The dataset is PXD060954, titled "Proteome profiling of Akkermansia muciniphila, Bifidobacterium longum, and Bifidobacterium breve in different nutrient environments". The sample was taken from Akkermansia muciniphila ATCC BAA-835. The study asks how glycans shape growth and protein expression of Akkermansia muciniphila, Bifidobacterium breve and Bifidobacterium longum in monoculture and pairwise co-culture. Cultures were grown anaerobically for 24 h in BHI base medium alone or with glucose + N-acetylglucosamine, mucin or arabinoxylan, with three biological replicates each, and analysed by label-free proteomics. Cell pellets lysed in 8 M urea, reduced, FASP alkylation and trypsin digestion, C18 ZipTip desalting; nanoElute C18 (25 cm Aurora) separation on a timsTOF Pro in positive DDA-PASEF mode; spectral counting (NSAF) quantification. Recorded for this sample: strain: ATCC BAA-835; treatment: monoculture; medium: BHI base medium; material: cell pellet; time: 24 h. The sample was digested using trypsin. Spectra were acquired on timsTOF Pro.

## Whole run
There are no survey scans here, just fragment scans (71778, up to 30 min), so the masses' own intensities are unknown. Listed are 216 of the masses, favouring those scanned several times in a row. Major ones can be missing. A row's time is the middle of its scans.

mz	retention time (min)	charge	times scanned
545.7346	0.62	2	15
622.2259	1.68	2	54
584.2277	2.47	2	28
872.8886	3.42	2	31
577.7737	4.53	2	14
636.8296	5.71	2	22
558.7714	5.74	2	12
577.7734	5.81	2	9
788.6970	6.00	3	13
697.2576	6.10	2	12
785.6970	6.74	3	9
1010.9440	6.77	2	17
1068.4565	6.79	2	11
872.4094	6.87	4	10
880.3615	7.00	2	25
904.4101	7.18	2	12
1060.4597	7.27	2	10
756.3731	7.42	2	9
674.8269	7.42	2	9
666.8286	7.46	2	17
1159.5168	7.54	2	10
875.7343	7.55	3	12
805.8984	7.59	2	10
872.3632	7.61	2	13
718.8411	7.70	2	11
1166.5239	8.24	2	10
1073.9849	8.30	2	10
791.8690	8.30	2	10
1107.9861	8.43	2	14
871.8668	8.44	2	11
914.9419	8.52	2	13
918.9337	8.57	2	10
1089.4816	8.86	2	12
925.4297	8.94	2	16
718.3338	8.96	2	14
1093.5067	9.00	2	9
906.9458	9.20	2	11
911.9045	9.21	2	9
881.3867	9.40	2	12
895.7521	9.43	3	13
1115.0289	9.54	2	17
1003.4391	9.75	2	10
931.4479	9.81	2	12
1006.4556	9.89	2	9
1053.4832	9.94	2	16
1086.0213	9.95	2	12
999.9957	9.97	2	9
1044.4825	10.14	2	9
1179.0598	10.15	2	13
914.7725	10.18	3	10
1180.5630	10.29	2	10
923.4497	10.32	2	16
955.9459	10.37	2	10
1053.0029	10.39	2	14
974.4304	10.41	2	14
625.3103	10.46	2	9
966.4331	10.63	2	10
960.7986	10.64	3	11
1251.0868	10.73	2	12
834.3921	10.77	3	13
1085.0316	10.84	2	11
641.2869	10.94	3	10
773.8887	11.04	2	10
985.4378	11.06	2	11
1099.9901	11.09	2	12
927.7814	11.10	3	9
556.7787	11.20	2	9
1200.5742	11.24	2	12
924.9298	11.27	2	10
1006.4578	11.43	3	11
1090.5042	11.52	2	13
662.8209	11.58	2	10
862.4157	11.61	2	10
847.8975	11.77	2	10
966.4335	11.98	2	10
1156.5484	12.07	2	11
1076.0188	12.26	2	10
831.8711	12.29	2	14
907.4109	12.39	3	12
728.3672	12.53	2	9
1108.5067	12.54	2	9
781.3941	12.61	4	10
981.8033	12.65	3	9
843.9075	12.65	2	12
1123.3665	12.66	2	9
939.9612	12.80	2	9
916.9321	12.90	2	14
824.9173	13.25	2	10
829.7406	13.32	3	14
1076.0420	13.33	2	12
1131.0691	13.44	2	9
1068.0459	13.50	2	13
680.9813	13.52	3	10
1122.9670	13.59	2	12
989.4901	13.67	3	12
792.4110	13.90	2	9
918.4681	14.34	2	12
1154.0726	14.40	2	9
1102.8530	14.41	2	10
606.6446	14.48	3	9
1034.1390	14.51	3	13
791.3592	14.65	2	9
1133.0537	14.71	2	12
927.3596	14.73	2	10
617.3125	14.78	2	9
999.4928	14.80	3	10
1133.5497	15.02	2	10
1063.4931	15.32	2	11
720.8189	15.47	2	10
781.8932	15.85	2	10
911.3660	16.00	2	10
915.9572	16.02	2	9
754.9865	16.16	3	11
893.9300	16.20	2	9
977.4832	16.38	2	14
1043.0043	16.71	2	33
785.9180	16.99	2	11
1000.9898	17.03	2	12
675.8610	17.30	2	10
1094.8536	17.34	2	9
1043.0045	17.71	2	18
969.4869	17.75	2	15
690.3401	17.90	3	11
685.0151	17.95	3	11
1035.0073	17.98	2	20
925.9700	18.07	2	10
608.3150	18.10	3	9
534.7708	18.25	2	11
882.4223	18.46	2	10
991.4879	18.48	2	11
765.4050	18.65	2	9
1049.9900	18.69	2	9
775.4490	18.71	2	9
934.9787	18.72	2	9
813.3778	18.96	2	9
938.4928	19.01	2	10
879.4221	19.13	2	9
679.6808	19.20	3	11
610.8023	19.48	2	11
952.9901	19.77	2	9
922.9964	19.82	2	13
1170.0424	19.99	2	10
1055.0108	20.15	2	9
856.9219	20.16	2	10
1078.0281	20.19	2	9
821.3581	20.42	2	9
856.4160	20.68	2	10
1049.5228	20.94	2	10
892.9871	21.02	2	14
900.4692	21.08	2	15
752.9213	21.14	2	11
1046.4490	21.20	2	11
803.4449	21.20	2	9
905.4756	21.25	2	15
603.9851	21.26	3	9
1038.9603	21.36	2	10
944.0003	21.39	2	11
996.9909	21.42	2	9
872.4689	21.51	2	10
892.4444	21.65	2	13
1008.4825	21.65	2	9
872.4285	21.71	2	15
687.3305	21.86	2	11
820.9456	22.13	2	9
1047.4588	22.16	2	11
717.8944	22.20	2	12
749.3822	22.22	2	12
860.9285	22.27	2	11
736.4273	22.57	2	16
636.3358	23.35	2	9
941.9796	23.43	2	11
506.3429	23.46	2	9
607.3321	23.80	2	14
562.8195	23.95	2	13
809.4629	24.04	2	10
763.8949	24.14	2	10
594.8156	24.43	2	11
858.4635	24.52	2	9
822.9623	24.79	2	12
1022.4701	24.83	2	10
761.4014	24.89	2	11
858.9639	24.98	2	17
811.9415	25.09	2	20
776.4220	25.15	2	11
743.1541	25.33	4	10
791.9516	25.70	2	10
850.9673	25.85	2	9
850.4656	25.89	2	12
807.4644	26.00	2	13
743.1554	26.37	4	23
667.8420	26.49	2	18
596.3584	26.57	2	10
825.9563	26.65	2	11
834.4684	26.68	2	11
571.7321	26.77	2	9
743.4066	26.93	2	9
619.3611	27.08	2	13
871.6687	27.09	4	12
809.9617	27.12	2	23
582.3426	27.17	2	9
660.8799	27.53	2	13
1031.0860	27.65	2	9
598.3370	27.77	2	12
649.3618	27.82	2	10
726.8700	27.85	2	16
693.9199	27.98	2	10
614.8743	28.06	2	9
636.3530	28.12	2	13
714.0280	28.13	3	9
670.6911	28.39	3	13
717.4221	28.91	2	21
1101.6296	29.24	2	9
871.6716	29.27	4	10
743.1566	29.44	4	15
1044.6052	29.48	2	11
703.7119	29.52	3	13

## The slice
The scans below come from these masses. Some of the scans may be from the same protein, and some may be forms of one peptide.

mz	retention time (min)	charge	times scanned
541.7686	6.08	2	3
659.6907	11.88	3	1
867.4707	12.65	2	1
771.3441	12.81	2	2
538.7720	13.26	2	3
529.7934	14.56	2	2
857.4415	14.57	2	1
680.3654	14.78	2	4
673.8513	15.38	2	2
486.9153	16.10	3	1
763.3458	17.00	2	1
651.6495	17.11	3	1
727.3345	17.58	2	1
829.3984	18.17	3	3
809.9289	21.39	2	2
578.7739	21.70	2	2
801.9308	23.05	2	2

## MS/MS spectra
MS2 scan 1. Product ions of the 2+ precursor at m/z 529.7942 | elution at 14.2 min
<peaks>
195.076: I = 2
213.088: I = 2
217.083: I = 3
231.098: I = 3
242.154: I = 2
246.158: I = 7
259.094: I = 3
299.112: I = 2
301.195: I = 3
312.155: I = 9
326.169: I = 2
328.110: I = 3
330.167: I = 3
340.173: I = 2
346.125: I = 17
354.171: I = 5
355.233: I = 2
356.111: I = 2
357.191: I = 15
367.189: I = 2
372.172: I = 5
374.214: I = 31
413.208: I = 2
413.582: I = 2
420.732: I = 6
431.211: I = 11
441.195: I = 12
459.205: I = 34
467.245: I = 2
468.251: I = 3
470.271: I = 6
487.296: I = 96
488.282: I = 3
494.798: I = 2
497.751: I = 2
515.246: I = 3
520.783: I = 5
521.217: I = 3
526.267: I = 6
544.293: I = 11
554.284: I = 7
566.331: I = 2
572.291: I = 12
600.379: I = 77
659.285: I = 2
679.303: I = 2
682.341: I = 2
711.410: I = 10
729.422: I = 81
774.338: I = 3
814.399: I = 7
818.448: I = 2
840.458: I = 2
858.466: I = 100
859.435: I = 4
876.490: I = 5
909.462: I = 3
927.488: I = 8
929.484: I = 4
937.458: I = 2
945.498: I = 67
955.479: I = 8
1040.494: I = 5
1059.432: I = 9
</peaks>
Assignments: 858.466 y7, 487.296 y4, 729.422 y6, 600.379 y5, 945.498 y8, 459.205 b4, 374.214 y3, 346.125 internal-SEE, 357.191 y3-NH3, 441.195 b4-H2O, 572.291 b5, 544.293 a5, 431.211 a4, 711.410 y6-H2O, 312.155 b3-H2O, 927.488 y8-H2O, 246.158 y2, 554.284 b5-H2O, 470.271 y4-NH3, 420.732 y7-H2O++, 520.783 prec-H2O++, 231.098 internal-EE-CO, 217.083 internal-SE, 330.167 b3, 328.110 internal-SEE-H2O, 259.094 internal-EE, 840.458 y7-H2O, 355.233 internal-ILQ
Assignment: LSEEILQAR
P(correct): 0.99
Source protein: threonine ammonia-lyase (Amuc_0585, B2UPE5)

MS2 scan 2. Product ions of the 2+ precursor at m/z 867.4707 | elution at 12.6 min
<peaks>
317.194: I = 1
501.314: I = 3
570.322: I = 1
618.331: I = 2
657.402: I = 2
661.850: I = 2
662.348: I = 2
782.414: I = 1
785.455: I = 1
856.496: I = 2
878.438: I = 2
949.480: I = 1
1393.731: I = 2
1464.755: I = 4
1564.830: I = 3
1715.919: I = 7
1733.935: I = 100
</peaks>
Assignments: 1733.935 prec, 1464.755 y16, 501.314 y5, 662.348 y14++ iso1, 661.850 y14++, 618.331 y13++, 657.402 y7, 1393.731 y15, 856.496 y9, 878.438 b10, 782.414 y17++, 570.322 b7, 785.455 y8, 317.194 y3, 949.480 b11
Assignment: GIVAASAGNHAQGVALAAR
P(correct): 0.99
Source protein: threonine ammonia-lyase (Amuc_0585, B2UPE5)

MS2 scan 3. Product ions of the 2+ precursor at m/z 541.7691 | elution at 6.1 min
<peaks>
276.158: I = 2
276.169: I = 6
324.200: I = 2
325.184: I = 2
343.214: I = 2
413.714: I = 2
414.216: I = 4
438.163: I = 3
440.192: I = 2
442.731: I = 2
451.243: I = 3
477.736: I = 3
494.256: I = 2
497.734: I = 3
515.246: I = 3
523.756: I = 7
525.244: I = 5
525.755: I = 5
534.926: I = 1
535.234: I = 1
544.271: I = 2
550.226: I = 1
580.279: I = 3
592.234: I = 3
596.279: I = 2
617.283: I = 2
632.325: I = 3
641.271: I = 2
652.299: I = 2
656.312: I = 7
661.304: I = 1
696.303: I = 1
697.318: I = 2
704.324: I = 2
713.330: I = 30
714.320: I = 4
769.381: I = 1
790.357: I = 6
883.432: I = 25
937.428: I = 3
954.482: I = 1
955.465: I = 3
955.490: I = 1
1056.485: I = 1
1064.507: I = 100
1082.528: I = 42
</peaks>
Assignments: 1082.528 prec, 713.330 y6, 883.432 y8, 656.312 y5, 276.169 y2, 790.357 b8-NH3, 525.244 y4-NH3, 477.736 y9++, 413.714 y7++, 696.303 y6-NH3, 955.490 y9 iso1, 661.304 b7-NH3, 954.482 y9
Assignment: QAGIGNHETR
P(correct): 0.99
Source protein: threonine ammonia-lyase (Amuc_0585, B2UPE5)

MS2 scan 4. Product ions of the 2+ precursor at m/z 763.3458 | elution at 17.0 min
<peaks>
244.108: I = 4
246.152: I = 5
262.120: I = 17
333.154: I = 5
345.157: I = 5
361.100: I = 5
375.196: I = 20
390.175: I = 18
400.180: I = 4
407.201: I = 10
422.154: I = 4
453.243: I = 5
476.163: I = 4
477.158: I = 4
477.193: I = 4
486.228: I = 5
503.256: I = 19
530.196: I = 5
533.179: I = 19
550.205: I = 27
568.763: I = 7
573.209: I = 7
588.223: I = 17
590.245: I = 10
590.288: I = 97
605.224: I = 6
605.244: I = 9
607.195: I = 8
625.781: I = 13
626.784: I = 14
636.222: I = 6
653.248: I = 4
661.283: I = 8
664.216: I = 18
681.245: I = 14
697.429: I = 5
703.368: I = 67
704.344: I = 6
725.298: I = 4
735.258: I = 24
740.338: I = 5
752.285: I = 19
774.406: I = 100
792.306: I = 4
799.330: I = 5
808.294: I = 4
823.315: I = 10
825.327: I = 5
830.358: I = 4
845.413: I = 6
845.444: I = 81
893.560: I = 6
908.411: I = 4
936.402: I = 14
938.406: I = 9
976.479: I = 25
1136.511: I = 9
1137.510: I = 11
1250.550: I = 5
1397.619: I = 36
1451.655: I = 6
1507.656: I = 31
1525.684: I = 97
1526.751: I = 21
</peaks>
Assignments: 774.406 y7, 590.288 y5, 1525.684 prec, 845.444 y8, 703.368 y6, 1397.619 y12, 550.205 b5, 976.479 y9, 735.258 b7-NH3, 375.196 y3, 503.256 y4, 752.285 b7, 533.179 b5-NH3, 664.216 b6-NH3, 390.175 b4, 262.120 internal-FN, 681.245 b6, 936.402 b9, 625.781 y11++, 1137.510 y10 iso1, 823.315 b8, 1136.511 y10, 568.763 y10++, 333.154 internal-AFN, 246.152 y2, 1250.550 y11, 486.228 y4-NH3, 908.411 a9, 653.248 a6, 477.158 internal-NC(+57.02)MA
Assignment: GAFNC(+57.02)MAALSQEAR
P(correct): 0.99
Source protein: threonine ammonia-lyase (Amuc_0585, B2UPE5)

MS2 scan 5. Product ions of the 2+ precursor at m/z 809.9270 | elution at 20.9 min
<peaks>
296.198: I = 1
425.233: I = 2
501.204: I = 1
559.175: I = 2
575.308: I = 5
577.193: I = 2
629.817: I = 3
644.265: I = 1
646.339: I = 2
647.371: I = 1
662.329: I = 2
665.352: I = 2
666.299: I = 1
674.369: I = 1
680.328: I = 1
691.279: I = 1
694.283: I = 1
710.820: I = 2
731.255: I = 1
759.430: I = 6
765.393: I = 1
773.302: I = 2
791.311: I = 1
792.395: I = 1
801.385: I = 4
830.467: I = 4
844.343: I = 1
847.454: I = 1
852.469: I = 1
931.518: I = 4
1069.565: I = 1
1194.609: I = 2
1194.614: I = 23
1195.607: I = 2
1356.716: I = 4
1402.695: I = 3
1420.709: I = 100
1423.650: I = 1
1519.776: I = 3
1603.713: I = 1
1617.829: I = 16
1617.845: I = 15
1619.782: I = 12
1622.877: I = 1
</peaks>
Assignments: 1420.709 y14, 1194.614 y12, 1356.716 y14-CH4SO, 1519.776 y15, 1402.695 y14-H2O, 662.329 y13++, 425.233 b4, 296.198 b3
Assignment: VVPEPSGAM(+15.99)SLAGFLK
P(correct): 0.90
Source protein: threonine ammonia-lyase (Amuc_0585, B2UPE5)
Probable second peptide in the scan: GESNGMLTAIAGETLR (2+), giving 575.308 y5, 759.430 y7, 830.467 y8, 931.518 y9

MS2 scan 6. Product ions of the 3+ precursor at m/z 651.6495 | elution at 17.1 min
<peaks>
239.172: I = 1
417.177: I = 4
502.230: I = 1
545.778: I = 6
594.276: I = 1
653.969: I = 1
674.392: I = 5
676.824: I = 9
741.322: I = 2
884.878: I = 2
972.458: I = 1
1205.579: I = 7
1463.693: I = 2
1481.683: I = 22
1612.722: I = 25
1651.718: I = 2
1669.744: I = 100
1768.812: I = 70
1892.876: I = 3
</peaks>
Assignments: 1669.744 y14, 1768.812 y15, 1612.722 y13, 1481.683 y12, 676.824 y11++, 1205.579 y10, 545.778 y9++, 674.392 y5, 417.177 internal-VGME
Assignment: ALVGMEFDTAEDRETIR
P(correct): 0.98
Source protein: threonine ammonia-lyase (Amuc_0585, B2UPE5)

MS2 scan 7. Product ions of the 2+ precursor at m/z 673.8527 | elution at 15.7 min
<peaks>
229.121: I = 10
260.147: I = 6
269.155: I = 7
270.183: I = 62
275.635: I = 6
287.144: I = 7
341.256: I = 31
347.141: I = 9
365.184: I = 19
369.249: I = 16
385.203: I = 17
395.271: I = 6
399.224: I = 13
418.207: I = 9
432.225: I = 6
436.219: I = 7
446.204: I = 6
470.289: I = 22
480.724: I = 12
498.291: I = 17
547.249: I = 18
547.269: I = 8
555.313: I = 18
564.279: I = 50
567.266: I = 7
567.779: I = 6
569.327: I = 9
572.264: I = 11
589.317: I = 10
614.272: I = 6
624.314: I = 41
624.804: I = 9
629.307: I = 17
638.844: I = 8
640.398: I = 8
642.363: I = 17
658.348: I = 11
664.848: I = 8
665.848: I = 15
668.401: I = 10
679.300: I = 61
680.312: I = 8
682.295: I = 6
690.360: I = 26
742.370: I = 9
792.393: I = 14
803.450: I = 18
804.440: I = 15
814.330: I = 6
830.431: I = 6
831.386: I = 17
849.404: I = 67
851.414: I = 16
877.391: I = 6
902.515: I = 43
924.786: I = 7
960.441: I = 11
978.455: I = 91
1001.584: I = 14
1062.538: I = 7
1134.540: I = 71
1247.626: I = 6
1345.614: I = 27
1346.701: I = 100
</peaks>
Assignments: 1346.701 prec, 978.455 y9, 1134.540 y11, 849.404 y8, 270.183 b3, 679.300 y6, 564.279 y5, 624.314 y12++, 341.256 a4, 365.184 y3, 547.249 y5-NH3, 555.313 b6, 498.291 b5, 369.249 b4, 792.393 y7, 399.224 internal-IGVE, 480.724 y9-H2O++, 960.441 y9-H2O, 668.401 b7, 418.207 y4-H2O, 640.398 a7, 664.848 prec-H2O++, 436.219 y4, 567.779 y11++, 1247.626 y12
Assignment: VIGVEGIDQASMK
P(correct): 0.99
Source protein: threonine ammonia-lyase (Amuc_0585, B2UPE5)

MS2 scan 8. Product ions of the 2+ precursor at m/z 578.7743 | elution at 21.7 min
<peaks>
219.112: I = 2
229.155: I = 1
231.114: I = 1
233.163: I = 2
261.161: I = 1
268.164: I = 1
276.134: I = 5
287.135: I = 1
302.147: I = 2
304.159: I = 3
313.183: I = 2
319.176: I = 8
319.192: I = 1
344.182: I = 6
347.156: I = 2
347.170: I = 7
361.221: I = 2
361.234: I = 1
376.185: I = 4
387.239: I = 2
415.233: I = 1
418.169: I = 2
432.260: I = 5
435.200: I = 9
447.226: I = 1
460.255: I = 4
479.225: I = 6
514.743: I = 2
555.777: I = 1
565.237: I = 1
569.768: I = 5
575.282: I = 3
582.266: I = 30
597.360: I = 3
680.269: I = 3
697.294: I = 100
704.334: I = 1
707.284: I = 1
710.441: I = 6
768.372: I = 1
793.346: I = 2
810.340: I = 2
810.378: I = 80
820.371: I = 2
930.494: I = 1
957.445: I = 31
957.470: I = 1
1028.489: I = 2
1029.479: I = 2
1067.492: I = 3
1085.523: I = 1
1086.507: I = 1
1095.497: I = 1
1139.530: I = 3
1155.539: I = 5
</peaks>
Assignments: 697.294 y5, 810.378 y6, 957.445 y7, 582.266 y4, 435.200 y3, 319.176 a4, 347.170 b4, 479.225 y7++, 276.134 internal-GAF, 569.768 prec-H2O++, 432.260 a5, 460.255 b5, 376.185 internal-FLD, 575.282 b6, 680.269 y5-NH3, 1067.492 y9-H2O, 304.159 y2, 793.346 y6-NH3, 1028.489 y8, 219.112 internal-AF, 514.743 y8++, 233.163 internal-FL-CO, 418.169 y3-NH3, 261.161 internal-FL, 565.237 y4-NH3, 287.135 y2-NH3, 704.334 b7-H2O
Assignment: AGAFLDFMER
P(correct): 0.99
Source protein: threonine ammonia-lyase (Amuc_0585, B2UPE5)

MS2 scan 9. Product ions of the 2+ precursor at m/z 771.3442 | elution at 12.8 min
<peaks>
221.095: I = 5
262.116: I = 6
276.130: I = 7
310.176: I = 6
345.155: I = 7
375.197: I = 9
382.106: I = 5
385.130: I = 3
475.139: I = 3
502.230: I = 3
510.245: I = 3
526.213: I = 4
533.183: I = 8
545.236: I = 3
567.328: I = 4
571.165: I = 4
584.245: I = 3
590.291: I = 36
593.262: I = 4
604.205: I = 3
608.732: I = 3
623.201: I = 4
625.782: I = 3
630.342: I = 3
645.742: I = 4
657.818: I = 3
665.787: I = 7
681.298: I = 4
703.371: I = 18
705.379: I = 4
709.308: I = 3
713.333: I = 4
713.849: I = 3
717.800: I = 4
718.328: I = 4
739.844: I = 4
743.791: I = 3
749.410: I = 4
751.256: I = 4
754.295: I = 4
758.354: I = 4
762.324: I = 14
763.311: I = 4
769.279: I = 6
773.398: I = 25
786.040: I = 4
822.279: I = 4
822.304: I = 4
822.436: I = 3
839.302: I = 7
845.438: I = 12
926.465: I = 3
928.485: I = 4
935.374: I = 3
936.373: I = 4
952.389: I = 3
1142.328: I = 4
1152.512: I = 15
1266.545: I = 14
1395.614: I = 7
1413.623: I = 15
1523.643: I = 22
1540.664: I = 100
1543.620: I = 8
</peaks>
Against scan 4, the neutral mass is about 16.00 Da heavier. Shared peaks include scan 4's y3, y5, y6 and y8. Shifted by that mass: that scan's b8 to 839.302, b9 to 952.389, y10 to 1152.512, y11 to 1266.545, y12 to 1413.623.
Assignments: 590.291 y5, 703.371 y6, 1152.512 y10, 1413.623 y12, 762.324 prec-H2O++, 1266.545 y11, 845.438 y8, 375.197 y3, 533.183 b5-NH3, 839.302 b8, 1395.614 y12-H2O, 276.130 b3, 822.279 b8-NH3, 936.373 b9-NH3 iso1, 751.256 b7-NH3, 952.389 b9, 935.374 b9-NH3
Assignment: GAFNC(+57.02)M(+15.99)AALSQEAR
P(correct): 0.99
Source protein: threonine ammonia-lyase (Amuc_0585, B2UPE5)

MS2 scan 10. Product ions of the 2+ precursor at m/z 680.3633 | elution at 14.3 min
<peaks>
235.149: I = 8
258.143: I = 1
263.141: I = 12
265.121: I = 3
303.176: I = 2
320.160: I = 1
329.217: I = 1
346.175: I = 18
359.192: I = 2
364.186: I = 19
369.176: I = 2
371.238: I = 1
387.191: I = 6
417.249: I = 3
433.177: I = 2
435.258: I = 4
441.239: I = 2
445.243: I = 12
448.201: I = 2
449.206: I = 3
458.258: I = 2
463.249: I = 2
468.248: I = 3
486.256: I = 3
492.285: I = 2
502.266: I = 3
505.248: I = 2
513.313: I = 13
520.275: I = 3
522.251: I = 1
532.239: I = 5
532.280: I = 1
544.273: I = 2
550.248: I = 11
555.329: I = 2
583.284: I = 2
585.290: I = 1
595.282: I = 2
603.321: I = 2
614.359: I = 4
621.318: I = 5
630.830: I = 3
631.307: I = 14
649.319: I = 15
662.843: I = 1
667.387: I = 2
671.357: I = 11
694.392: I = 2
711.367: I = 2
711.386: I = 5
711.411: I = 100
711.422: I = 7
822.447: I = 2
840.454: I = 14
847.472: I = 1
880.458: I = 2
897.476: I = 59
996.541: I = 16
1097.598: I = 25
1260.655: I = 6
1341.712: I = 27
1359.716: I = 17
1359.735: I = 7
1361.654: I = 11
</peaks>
Assignments: 711.411 y6, 897.476 y8, 1097.598 y10, 364.186 b3, 346.175 b3-H2O, 1359.716 prec, 996.541 y9, 649.319 b6, 840.454 y7, 631.307 b6-H2O, 513.313 y4, 263.141 b2, 445.243 b4-H2O, 671.357 prec-H2O++, 1260.655 y11, 621.318 a6, 614.359 y5, 435.258 a4, 502.266 b5-H2O, 520.275 b5, 630.830 y11++, 694.392 y6-NH3, 463.249 b4, 880.458 y8-NH3, 822.447 y7-H2O, 303.176 y2, 258.143 internal-TVG
Assignment: VYTVGEPTPLQR
P(correct): 0.99
Source protein: threonine ammonia-lyase (Amuc_0585, B2UPE5)

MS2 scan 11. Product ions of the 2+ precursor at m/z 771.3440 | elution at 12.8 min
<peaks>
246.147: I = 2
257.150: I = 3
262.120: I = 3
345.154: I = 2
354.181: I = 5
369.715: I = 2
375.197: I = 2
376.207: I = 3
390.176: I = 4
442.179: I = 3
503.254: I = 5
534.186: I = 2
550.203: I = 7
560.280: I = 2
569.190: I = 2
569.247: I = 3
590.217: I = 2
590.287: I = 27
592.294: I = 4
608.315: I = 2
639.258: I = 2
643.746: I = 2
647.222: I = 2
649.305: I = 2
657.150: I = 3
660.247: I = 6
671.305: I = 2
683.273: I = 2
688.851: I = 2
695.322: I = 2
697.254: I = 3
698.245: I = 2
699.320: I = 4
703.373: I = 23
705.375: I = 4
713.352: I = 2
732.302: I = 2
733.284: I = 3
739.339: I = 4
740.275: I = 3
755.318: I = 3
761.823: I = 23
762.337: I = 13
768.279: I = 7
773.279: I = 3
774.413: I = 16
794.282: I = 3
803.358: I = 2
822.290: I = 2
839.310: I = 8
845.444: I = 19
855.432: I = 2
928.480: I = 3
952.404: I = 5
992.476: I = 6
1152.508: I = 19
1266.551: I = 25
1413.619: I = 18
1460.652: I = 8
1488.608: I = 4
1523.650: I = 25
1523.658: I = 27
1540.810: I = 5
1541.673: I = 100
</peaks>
Same precursor as scan 9 and at about the same time. The peaks in common include scan 9's b9, y3, y5, y6, y8, y10, y11 and y12.
Assignments: 1541.673 prec, 590.287 y5, 1266.551 y11, 703.373 y6, 1152.508 y10, 845.444 y8, 1413.619 y12, 774.413 y7, 762.337 prec-H2O++, 839.310 b8, 768.279 b7, 550.203 b5, 992.476 y9, 952.404 b9, 503.254 y4, 739.339 prec-CH4SO++, 390.176 b4, 928.480 y9-CH4SO, 822.290 b8-NH3, 375.197 y3
Assignment: GAFNC(+57.02)M(+15.99)AALSQEAR
P(correct): 0.99
Source protein: threonine ammonia-lyase (Amuc_0585, B2UPE5)

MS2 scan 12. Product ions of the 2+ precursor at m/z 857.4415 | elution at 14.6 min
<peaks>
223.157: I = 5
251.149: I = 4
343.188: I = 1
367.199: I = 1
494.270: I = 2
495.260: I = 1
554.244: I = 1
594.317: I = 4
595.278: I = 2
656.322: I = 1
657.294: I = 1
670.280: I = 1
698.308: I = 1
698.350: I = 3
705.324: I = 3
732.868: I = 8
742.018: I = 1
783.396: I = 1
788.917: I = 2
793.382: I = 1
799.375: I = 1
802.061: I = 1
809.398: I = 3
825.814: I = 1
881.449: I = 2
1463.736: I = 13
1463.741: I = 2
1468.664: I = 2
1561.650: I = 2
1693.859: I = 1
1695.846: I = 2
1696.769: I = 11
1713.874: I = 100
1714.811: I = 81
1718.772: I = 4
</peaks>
Assignments: 1713.874 prec, 1463.736 y13, 223.157 a2, 251.149 b2, 594.317 y5, 788.917 y14++, 494.270 b9-H2O++, 793.382 b7, 495.260 y4, 367.199 y3
Assignment: HIPQDTTLVDVQYGK
P(correct): 0.90
Source protein: threonine ammonia-lyase (Amuc_0585, B2UPE5)

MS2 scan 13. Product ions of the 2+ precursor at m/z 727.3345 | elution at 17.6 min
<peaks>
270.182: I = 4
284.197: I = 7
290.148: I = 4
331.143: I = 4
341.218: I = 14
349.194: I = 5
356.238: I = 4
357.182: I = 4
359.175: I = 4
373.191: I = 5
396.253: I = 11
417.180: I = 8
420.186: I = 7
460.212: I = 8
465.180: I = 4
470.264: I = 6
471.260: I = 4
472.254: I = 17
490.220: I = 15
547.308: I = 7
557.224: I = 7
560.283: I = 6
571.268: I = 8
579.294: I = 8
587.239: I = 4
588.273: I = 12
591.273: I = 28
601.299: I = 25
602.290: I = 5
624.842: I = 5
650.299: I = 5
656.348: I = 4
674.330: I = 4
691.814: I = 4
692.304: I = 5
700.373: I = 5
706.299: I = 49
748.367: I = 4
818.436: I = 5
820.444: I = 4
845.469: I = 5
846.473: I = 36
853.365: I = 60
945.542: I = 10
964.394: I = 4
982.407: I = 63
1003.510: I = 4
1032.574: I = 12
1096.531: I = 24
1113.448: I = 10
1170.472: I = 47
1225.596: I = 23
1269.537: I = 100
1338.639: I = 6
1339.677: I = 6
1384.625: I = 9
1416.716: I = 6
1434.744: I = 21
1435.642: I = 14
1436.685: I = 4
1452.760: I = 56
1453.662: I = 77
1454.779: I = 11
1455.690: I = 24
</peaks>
Compared with scan 6, this peptide measures about 499.27 Da lighter. Moved by the same mass: that scan's y10 to 706.299 (y6 here), y12 to 982.407 (y8 here), y13 to 1113.448 (y9 here), y14 to 1170.472 (y10 here), y15 to 1269.537 (y11 here).
Assignments: 1269.537 y11, 1453.662 prec, 982.407 y8, 853.365 y7, 706.299 y6, 1170.472 y10, 591.273 y5, 601.299 b6, 472.254 b5, 490.220 y4, 341.218 b4, 1113.448 y9, 417.180 internal-VGME, 284.197 b3, 557.224 y9++, 964.394 y8-H2O, 748.367 b7, 290.148 y2, 270.182 internal-LVG, 691.814 y12++, 465.180 internal-GMEF
Assignment: ALVGMEFDTAEDR
P(correct): 0.98
Source protein: threonine ammonia-lyase (Amuc_0585, B2UPE5)

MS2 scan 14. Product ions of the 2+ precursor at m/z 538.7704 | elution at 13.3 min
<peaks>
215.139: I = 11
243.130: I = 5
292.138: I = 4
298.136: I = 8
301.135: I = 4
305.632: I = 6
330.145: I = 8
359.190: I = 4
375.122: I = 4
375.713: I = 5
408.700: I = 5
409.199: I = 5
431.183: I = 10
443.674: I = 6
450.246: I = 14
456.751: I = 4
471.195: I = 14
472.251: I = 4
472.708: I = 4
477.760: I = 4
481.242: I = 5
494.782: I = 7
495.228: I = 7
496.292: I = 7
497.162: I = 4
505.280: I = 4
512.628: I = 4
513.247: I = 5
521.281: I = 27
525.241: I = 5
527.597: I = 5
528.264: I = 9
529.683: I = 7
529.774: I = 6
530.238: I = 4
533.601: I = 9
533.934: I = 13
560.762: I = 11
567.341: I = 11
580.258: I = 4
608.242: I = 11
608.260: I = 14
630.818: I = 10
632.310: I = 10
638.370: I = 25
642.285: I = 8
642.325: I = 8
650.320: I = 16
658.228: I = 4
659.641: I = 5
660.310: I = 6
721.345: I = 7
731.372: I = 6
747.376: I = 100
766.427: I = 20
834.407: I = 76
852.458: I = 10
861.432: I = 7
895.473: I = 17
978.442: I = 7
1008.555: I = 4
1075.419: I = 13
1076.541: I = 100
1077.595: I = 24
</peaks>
Assignments: 747.376 y6, 834.407 y7, 521.281 y4, 650.320 y5, 450.246 y3, 215.139 a2, 632.310 y5-H2O, 409.199 y7-NH3++, 408.700 y7-H2O++, 243.130 b2
Assignment: EISPEAFQR
P(correct): 0.99
Source protein: threonine ammonia-lyase (Amuc_0585, B2UPE5)

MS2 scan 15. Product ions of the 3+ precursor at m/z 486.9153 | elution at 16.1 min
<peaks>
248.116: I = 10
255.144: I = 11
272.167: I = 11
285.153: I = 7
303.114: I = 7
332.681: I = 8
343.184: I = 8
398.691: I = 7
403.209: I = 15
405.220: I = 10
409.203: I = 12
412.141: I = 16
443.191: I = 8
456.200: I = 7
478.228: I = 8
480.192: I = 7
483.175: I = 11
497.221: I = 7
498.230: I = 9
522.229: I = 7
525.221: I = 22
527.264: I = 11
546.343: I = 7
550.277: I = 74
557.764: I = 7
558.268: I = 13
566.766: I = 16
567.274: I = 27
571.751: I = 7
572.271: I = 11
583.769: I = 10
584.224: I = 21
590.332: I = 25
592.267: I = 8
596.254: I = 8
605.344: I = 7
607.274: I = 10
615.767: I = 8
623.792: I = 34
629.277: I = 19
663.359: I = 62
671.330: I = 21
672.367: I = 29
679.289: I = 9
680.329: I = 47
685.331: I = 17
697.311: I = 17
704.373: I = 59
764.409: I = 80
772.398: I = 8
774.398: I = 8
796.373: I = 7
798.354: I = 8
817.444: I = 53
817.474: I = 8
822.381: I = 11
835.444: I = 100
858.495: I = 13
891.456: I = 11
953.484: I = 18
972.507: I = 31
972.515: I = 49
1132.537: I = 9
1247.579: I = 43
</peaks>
Assignments: 835.444 y7, 764.409 y6, 550.277 y4, 663.359 y5, 817.444 y7-H2O, 680.329 y11++, 623.792 y10++, 972.507 y8, 525.221 internal-LNC(+57.02)H, 671.330 y11-H2O++, 566.766 y9++, 403.209 y3, 255.144 y2-NH3, 483.175 internal-NC(+57.02)HA, 272.167 y2, 891.456 b8-H2O, 1132.537 y9, 398.691 b7++, 557.764 y9-H2O++, 796.373 b7
Assignment: VLNC(+57.02)HATIFMPR
P(correct): 0.99
Source protein: threonine ammonia-lyase (Amuc_0585, B2UPE5)

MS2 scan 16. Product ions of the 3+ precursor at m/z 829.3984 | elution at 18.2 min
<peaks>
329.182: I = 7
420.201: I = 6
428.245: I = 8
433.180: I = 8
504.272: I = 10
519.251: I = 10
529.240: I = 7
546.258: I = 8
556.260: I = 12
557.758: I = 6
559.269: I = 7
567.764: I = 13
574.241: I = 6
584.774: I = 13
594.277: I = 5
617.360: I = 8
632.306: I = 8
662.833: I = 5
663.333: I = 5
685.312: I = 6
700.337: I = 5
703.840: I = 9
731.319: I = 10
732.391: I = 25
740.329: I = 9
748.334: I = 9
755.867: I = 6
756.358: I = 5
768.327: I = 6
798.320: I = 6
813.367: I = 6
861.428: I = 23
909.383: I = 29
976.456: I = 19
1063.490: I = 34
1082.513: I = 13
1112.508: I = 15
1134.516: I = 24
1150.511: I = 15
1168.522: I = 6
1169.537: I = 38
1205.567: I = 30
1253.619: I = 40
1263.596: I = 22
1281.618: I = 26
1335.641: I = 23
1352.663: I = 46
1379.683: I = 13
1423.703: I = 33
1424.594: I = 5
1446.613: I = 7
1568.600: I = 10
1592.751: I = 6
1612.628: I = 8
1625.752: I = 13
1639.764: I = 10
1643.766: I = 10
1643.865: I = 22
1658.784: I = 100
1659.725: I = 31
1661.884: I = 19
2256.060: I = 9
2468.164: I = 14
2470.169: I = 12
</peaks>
Assignments: 1352.663 b13, 1253.619 a12, 1063.490 y9, 1423.703 b14, 1205.567 y11, 1281.618 b12, 732.391 y6, 1134.516 y10, 1335.641 b13-NH3, 861.428 y7, 1263.596 b12-H2O, 976.456 y8, 1150.511 b11-H2O, 584.774 b11++, 567.764 y10++, 1625.752 b16, 556.260 b10++, 504.272 y4, 2256.060 y21, 740.329 a7, 703.840 b14-NH3++, 617.360 y5, 632.306 b12-H2O++, 813.367 b16++, 755.867 b15++, 768.327 b7, 1168.522 b11, 594.277 y11-H2O++
Assignment: TEGNTQHPVFGIAASDEDLDTIR
P(correct): 0.99
Source protein: threonine ammonia-lyase (Amuc_0585, B2UPE5)

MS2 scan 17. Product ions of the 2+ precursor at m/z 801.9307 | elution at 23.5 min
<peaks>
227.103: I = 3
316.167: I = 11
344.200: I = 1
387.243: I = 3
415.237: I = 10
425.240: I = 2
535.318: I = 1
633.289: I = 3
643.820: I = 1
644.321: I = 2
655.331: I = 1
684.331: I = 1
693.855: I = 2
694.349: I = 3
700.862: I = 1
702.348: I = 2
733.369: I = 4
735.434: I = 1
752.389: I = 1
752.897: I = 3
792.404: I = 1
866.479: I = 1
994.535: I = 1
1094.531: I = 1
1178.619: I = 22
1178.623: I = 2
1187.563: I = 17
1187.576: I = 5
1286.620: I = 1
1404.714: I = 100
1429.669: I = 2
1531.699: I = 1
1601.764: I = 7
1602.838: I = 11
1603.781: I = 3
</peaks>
Compared with scan 5, this peptide measures about 15.99 Da lighter. The peaks in common include that scan's b4. Moved by the same mass: that scan's y12 to 1178.623, y14 to 1404.714.
Assignments: 1404.714 y14, 227.103 internal-PE, 694.349 y14-NH3++, 1178.623 y12, 425.240 b4, 693.855 y14-H2O++, 752.389 y15++, 535.318 y5, 994.535 y10, 735.434 y7, 866.479 y8
Assignment: VVPEPSGAMSLAGFLK
P(correct): 0.90
Source protein: threonine ammonia-lyase (Amuc_0585, B2UPE5)

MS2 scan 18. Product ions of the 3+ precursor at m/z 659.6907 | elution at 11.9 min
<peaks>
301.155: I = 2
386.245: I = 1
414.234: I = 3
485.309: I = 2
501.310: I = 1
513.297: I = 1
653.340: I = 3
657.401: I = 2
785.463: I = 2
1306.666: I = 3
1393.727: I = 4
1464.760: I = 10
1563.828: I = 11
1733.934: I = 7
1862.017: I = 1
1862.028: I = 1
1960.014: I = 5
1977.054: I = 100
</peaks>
Relative to scan 2, the neutral mass is about 243.12 Da heavier. Shared peaks include that scan's y5, y7, y8, y15 and y16.
Assignments: 1977.054 prec, 1563.828 y17, 1464.760 y16, 1733.934 y19, 1393.727 y15, 653.340 y14-NH3++, 414.234 b4, 657.401 y7, 485.309 a5, 785.463 y8, 1862.028 y20, 501.310 y5, 513.297 b5
Assignment: DKGIVAASAGNHAQGVALAAR
P(correct): 0.90
Source protein: threonine ammonia-lyase (Amuc_0585, B2UPE5)

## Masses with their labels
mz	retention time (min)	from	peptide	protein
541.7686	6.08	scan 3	QAGIGNHETR	threonine ammonia-lyase (B2UPE5)
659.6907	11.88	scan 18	DKGIVAASAGNHAQGVALAAR	threonine ammonia-lyase (B2UPE5)
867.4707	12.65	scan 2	GIVAASAGNHAQGVALAAR	threonine ammonia-lyase (B2UPE5)
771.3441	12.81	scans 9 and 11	GAFNC(+57.02)M(+15.99)AALSQEAR	threonine ammonia-lyase (B2UPE5)
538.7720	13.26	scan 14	EISPEAFQR	threonine ammonia-lyase (B2UPE5)
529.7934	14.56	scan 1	LSEEILQAR	threonine ammonia-lyase (B2UPE5)
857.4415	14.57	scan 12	HIPQDTTLVDVQYGK	threonine ammonia-lyase (B2UPE5)
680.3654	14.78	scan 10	VYTVGEPTPLQR	threonine ammonia-lyase (B2UPE5)
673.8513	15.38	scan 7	VIGVEGIDQASMK	threonine ammonia-lyase (B2UPE5)
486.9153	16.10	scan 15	VLNC(+57.02)HATIFMPR	threonine ammonia-lyase (B2UPE5)
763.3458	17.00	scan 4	GAFNC(+57.02)MAALSQEAR	threonine ammonia-lyase (B2UPE5)
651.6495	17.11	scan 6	ALVGMEFDTAEDRETIR	threonine ammonia-lyase (B2UPE5)
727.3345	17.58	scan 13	ALVGMEFDTAEDR	threonine ammonia-lyase (B2UPE5)
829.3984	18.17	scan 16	TEGNTQHPVFGIAASDEDLDTIR	threonine ammonia-lyase (B2UPE5)
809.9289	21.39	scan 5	VVPEPSGAM(+15.99)SLAGFLK	threonine ammonia-lyase (B2UPE5)
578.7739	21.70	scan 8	AGAFLDFMER	threonine ammonia-lyase (B2UPE5)
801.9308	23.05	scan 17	VVPEPSGAMSLAGFLK	threonine ammonia-lyase (B2UPE5)

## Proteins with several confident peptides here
- Scans 1, 2, 3, 4, 5, 6, 7, 8, 9, 10, 11, 12, 13, 14, 15, 16, 17 and 18: 15 peptides of threonine ammonia-lyase (Amuc_0585, B2UPE5). These scans cover residues 27-35, 38-49, 76-122, 224-236, 298-313, 346-355, 374-411, 456-465, 487-503 and 519-527 of its 538 residues.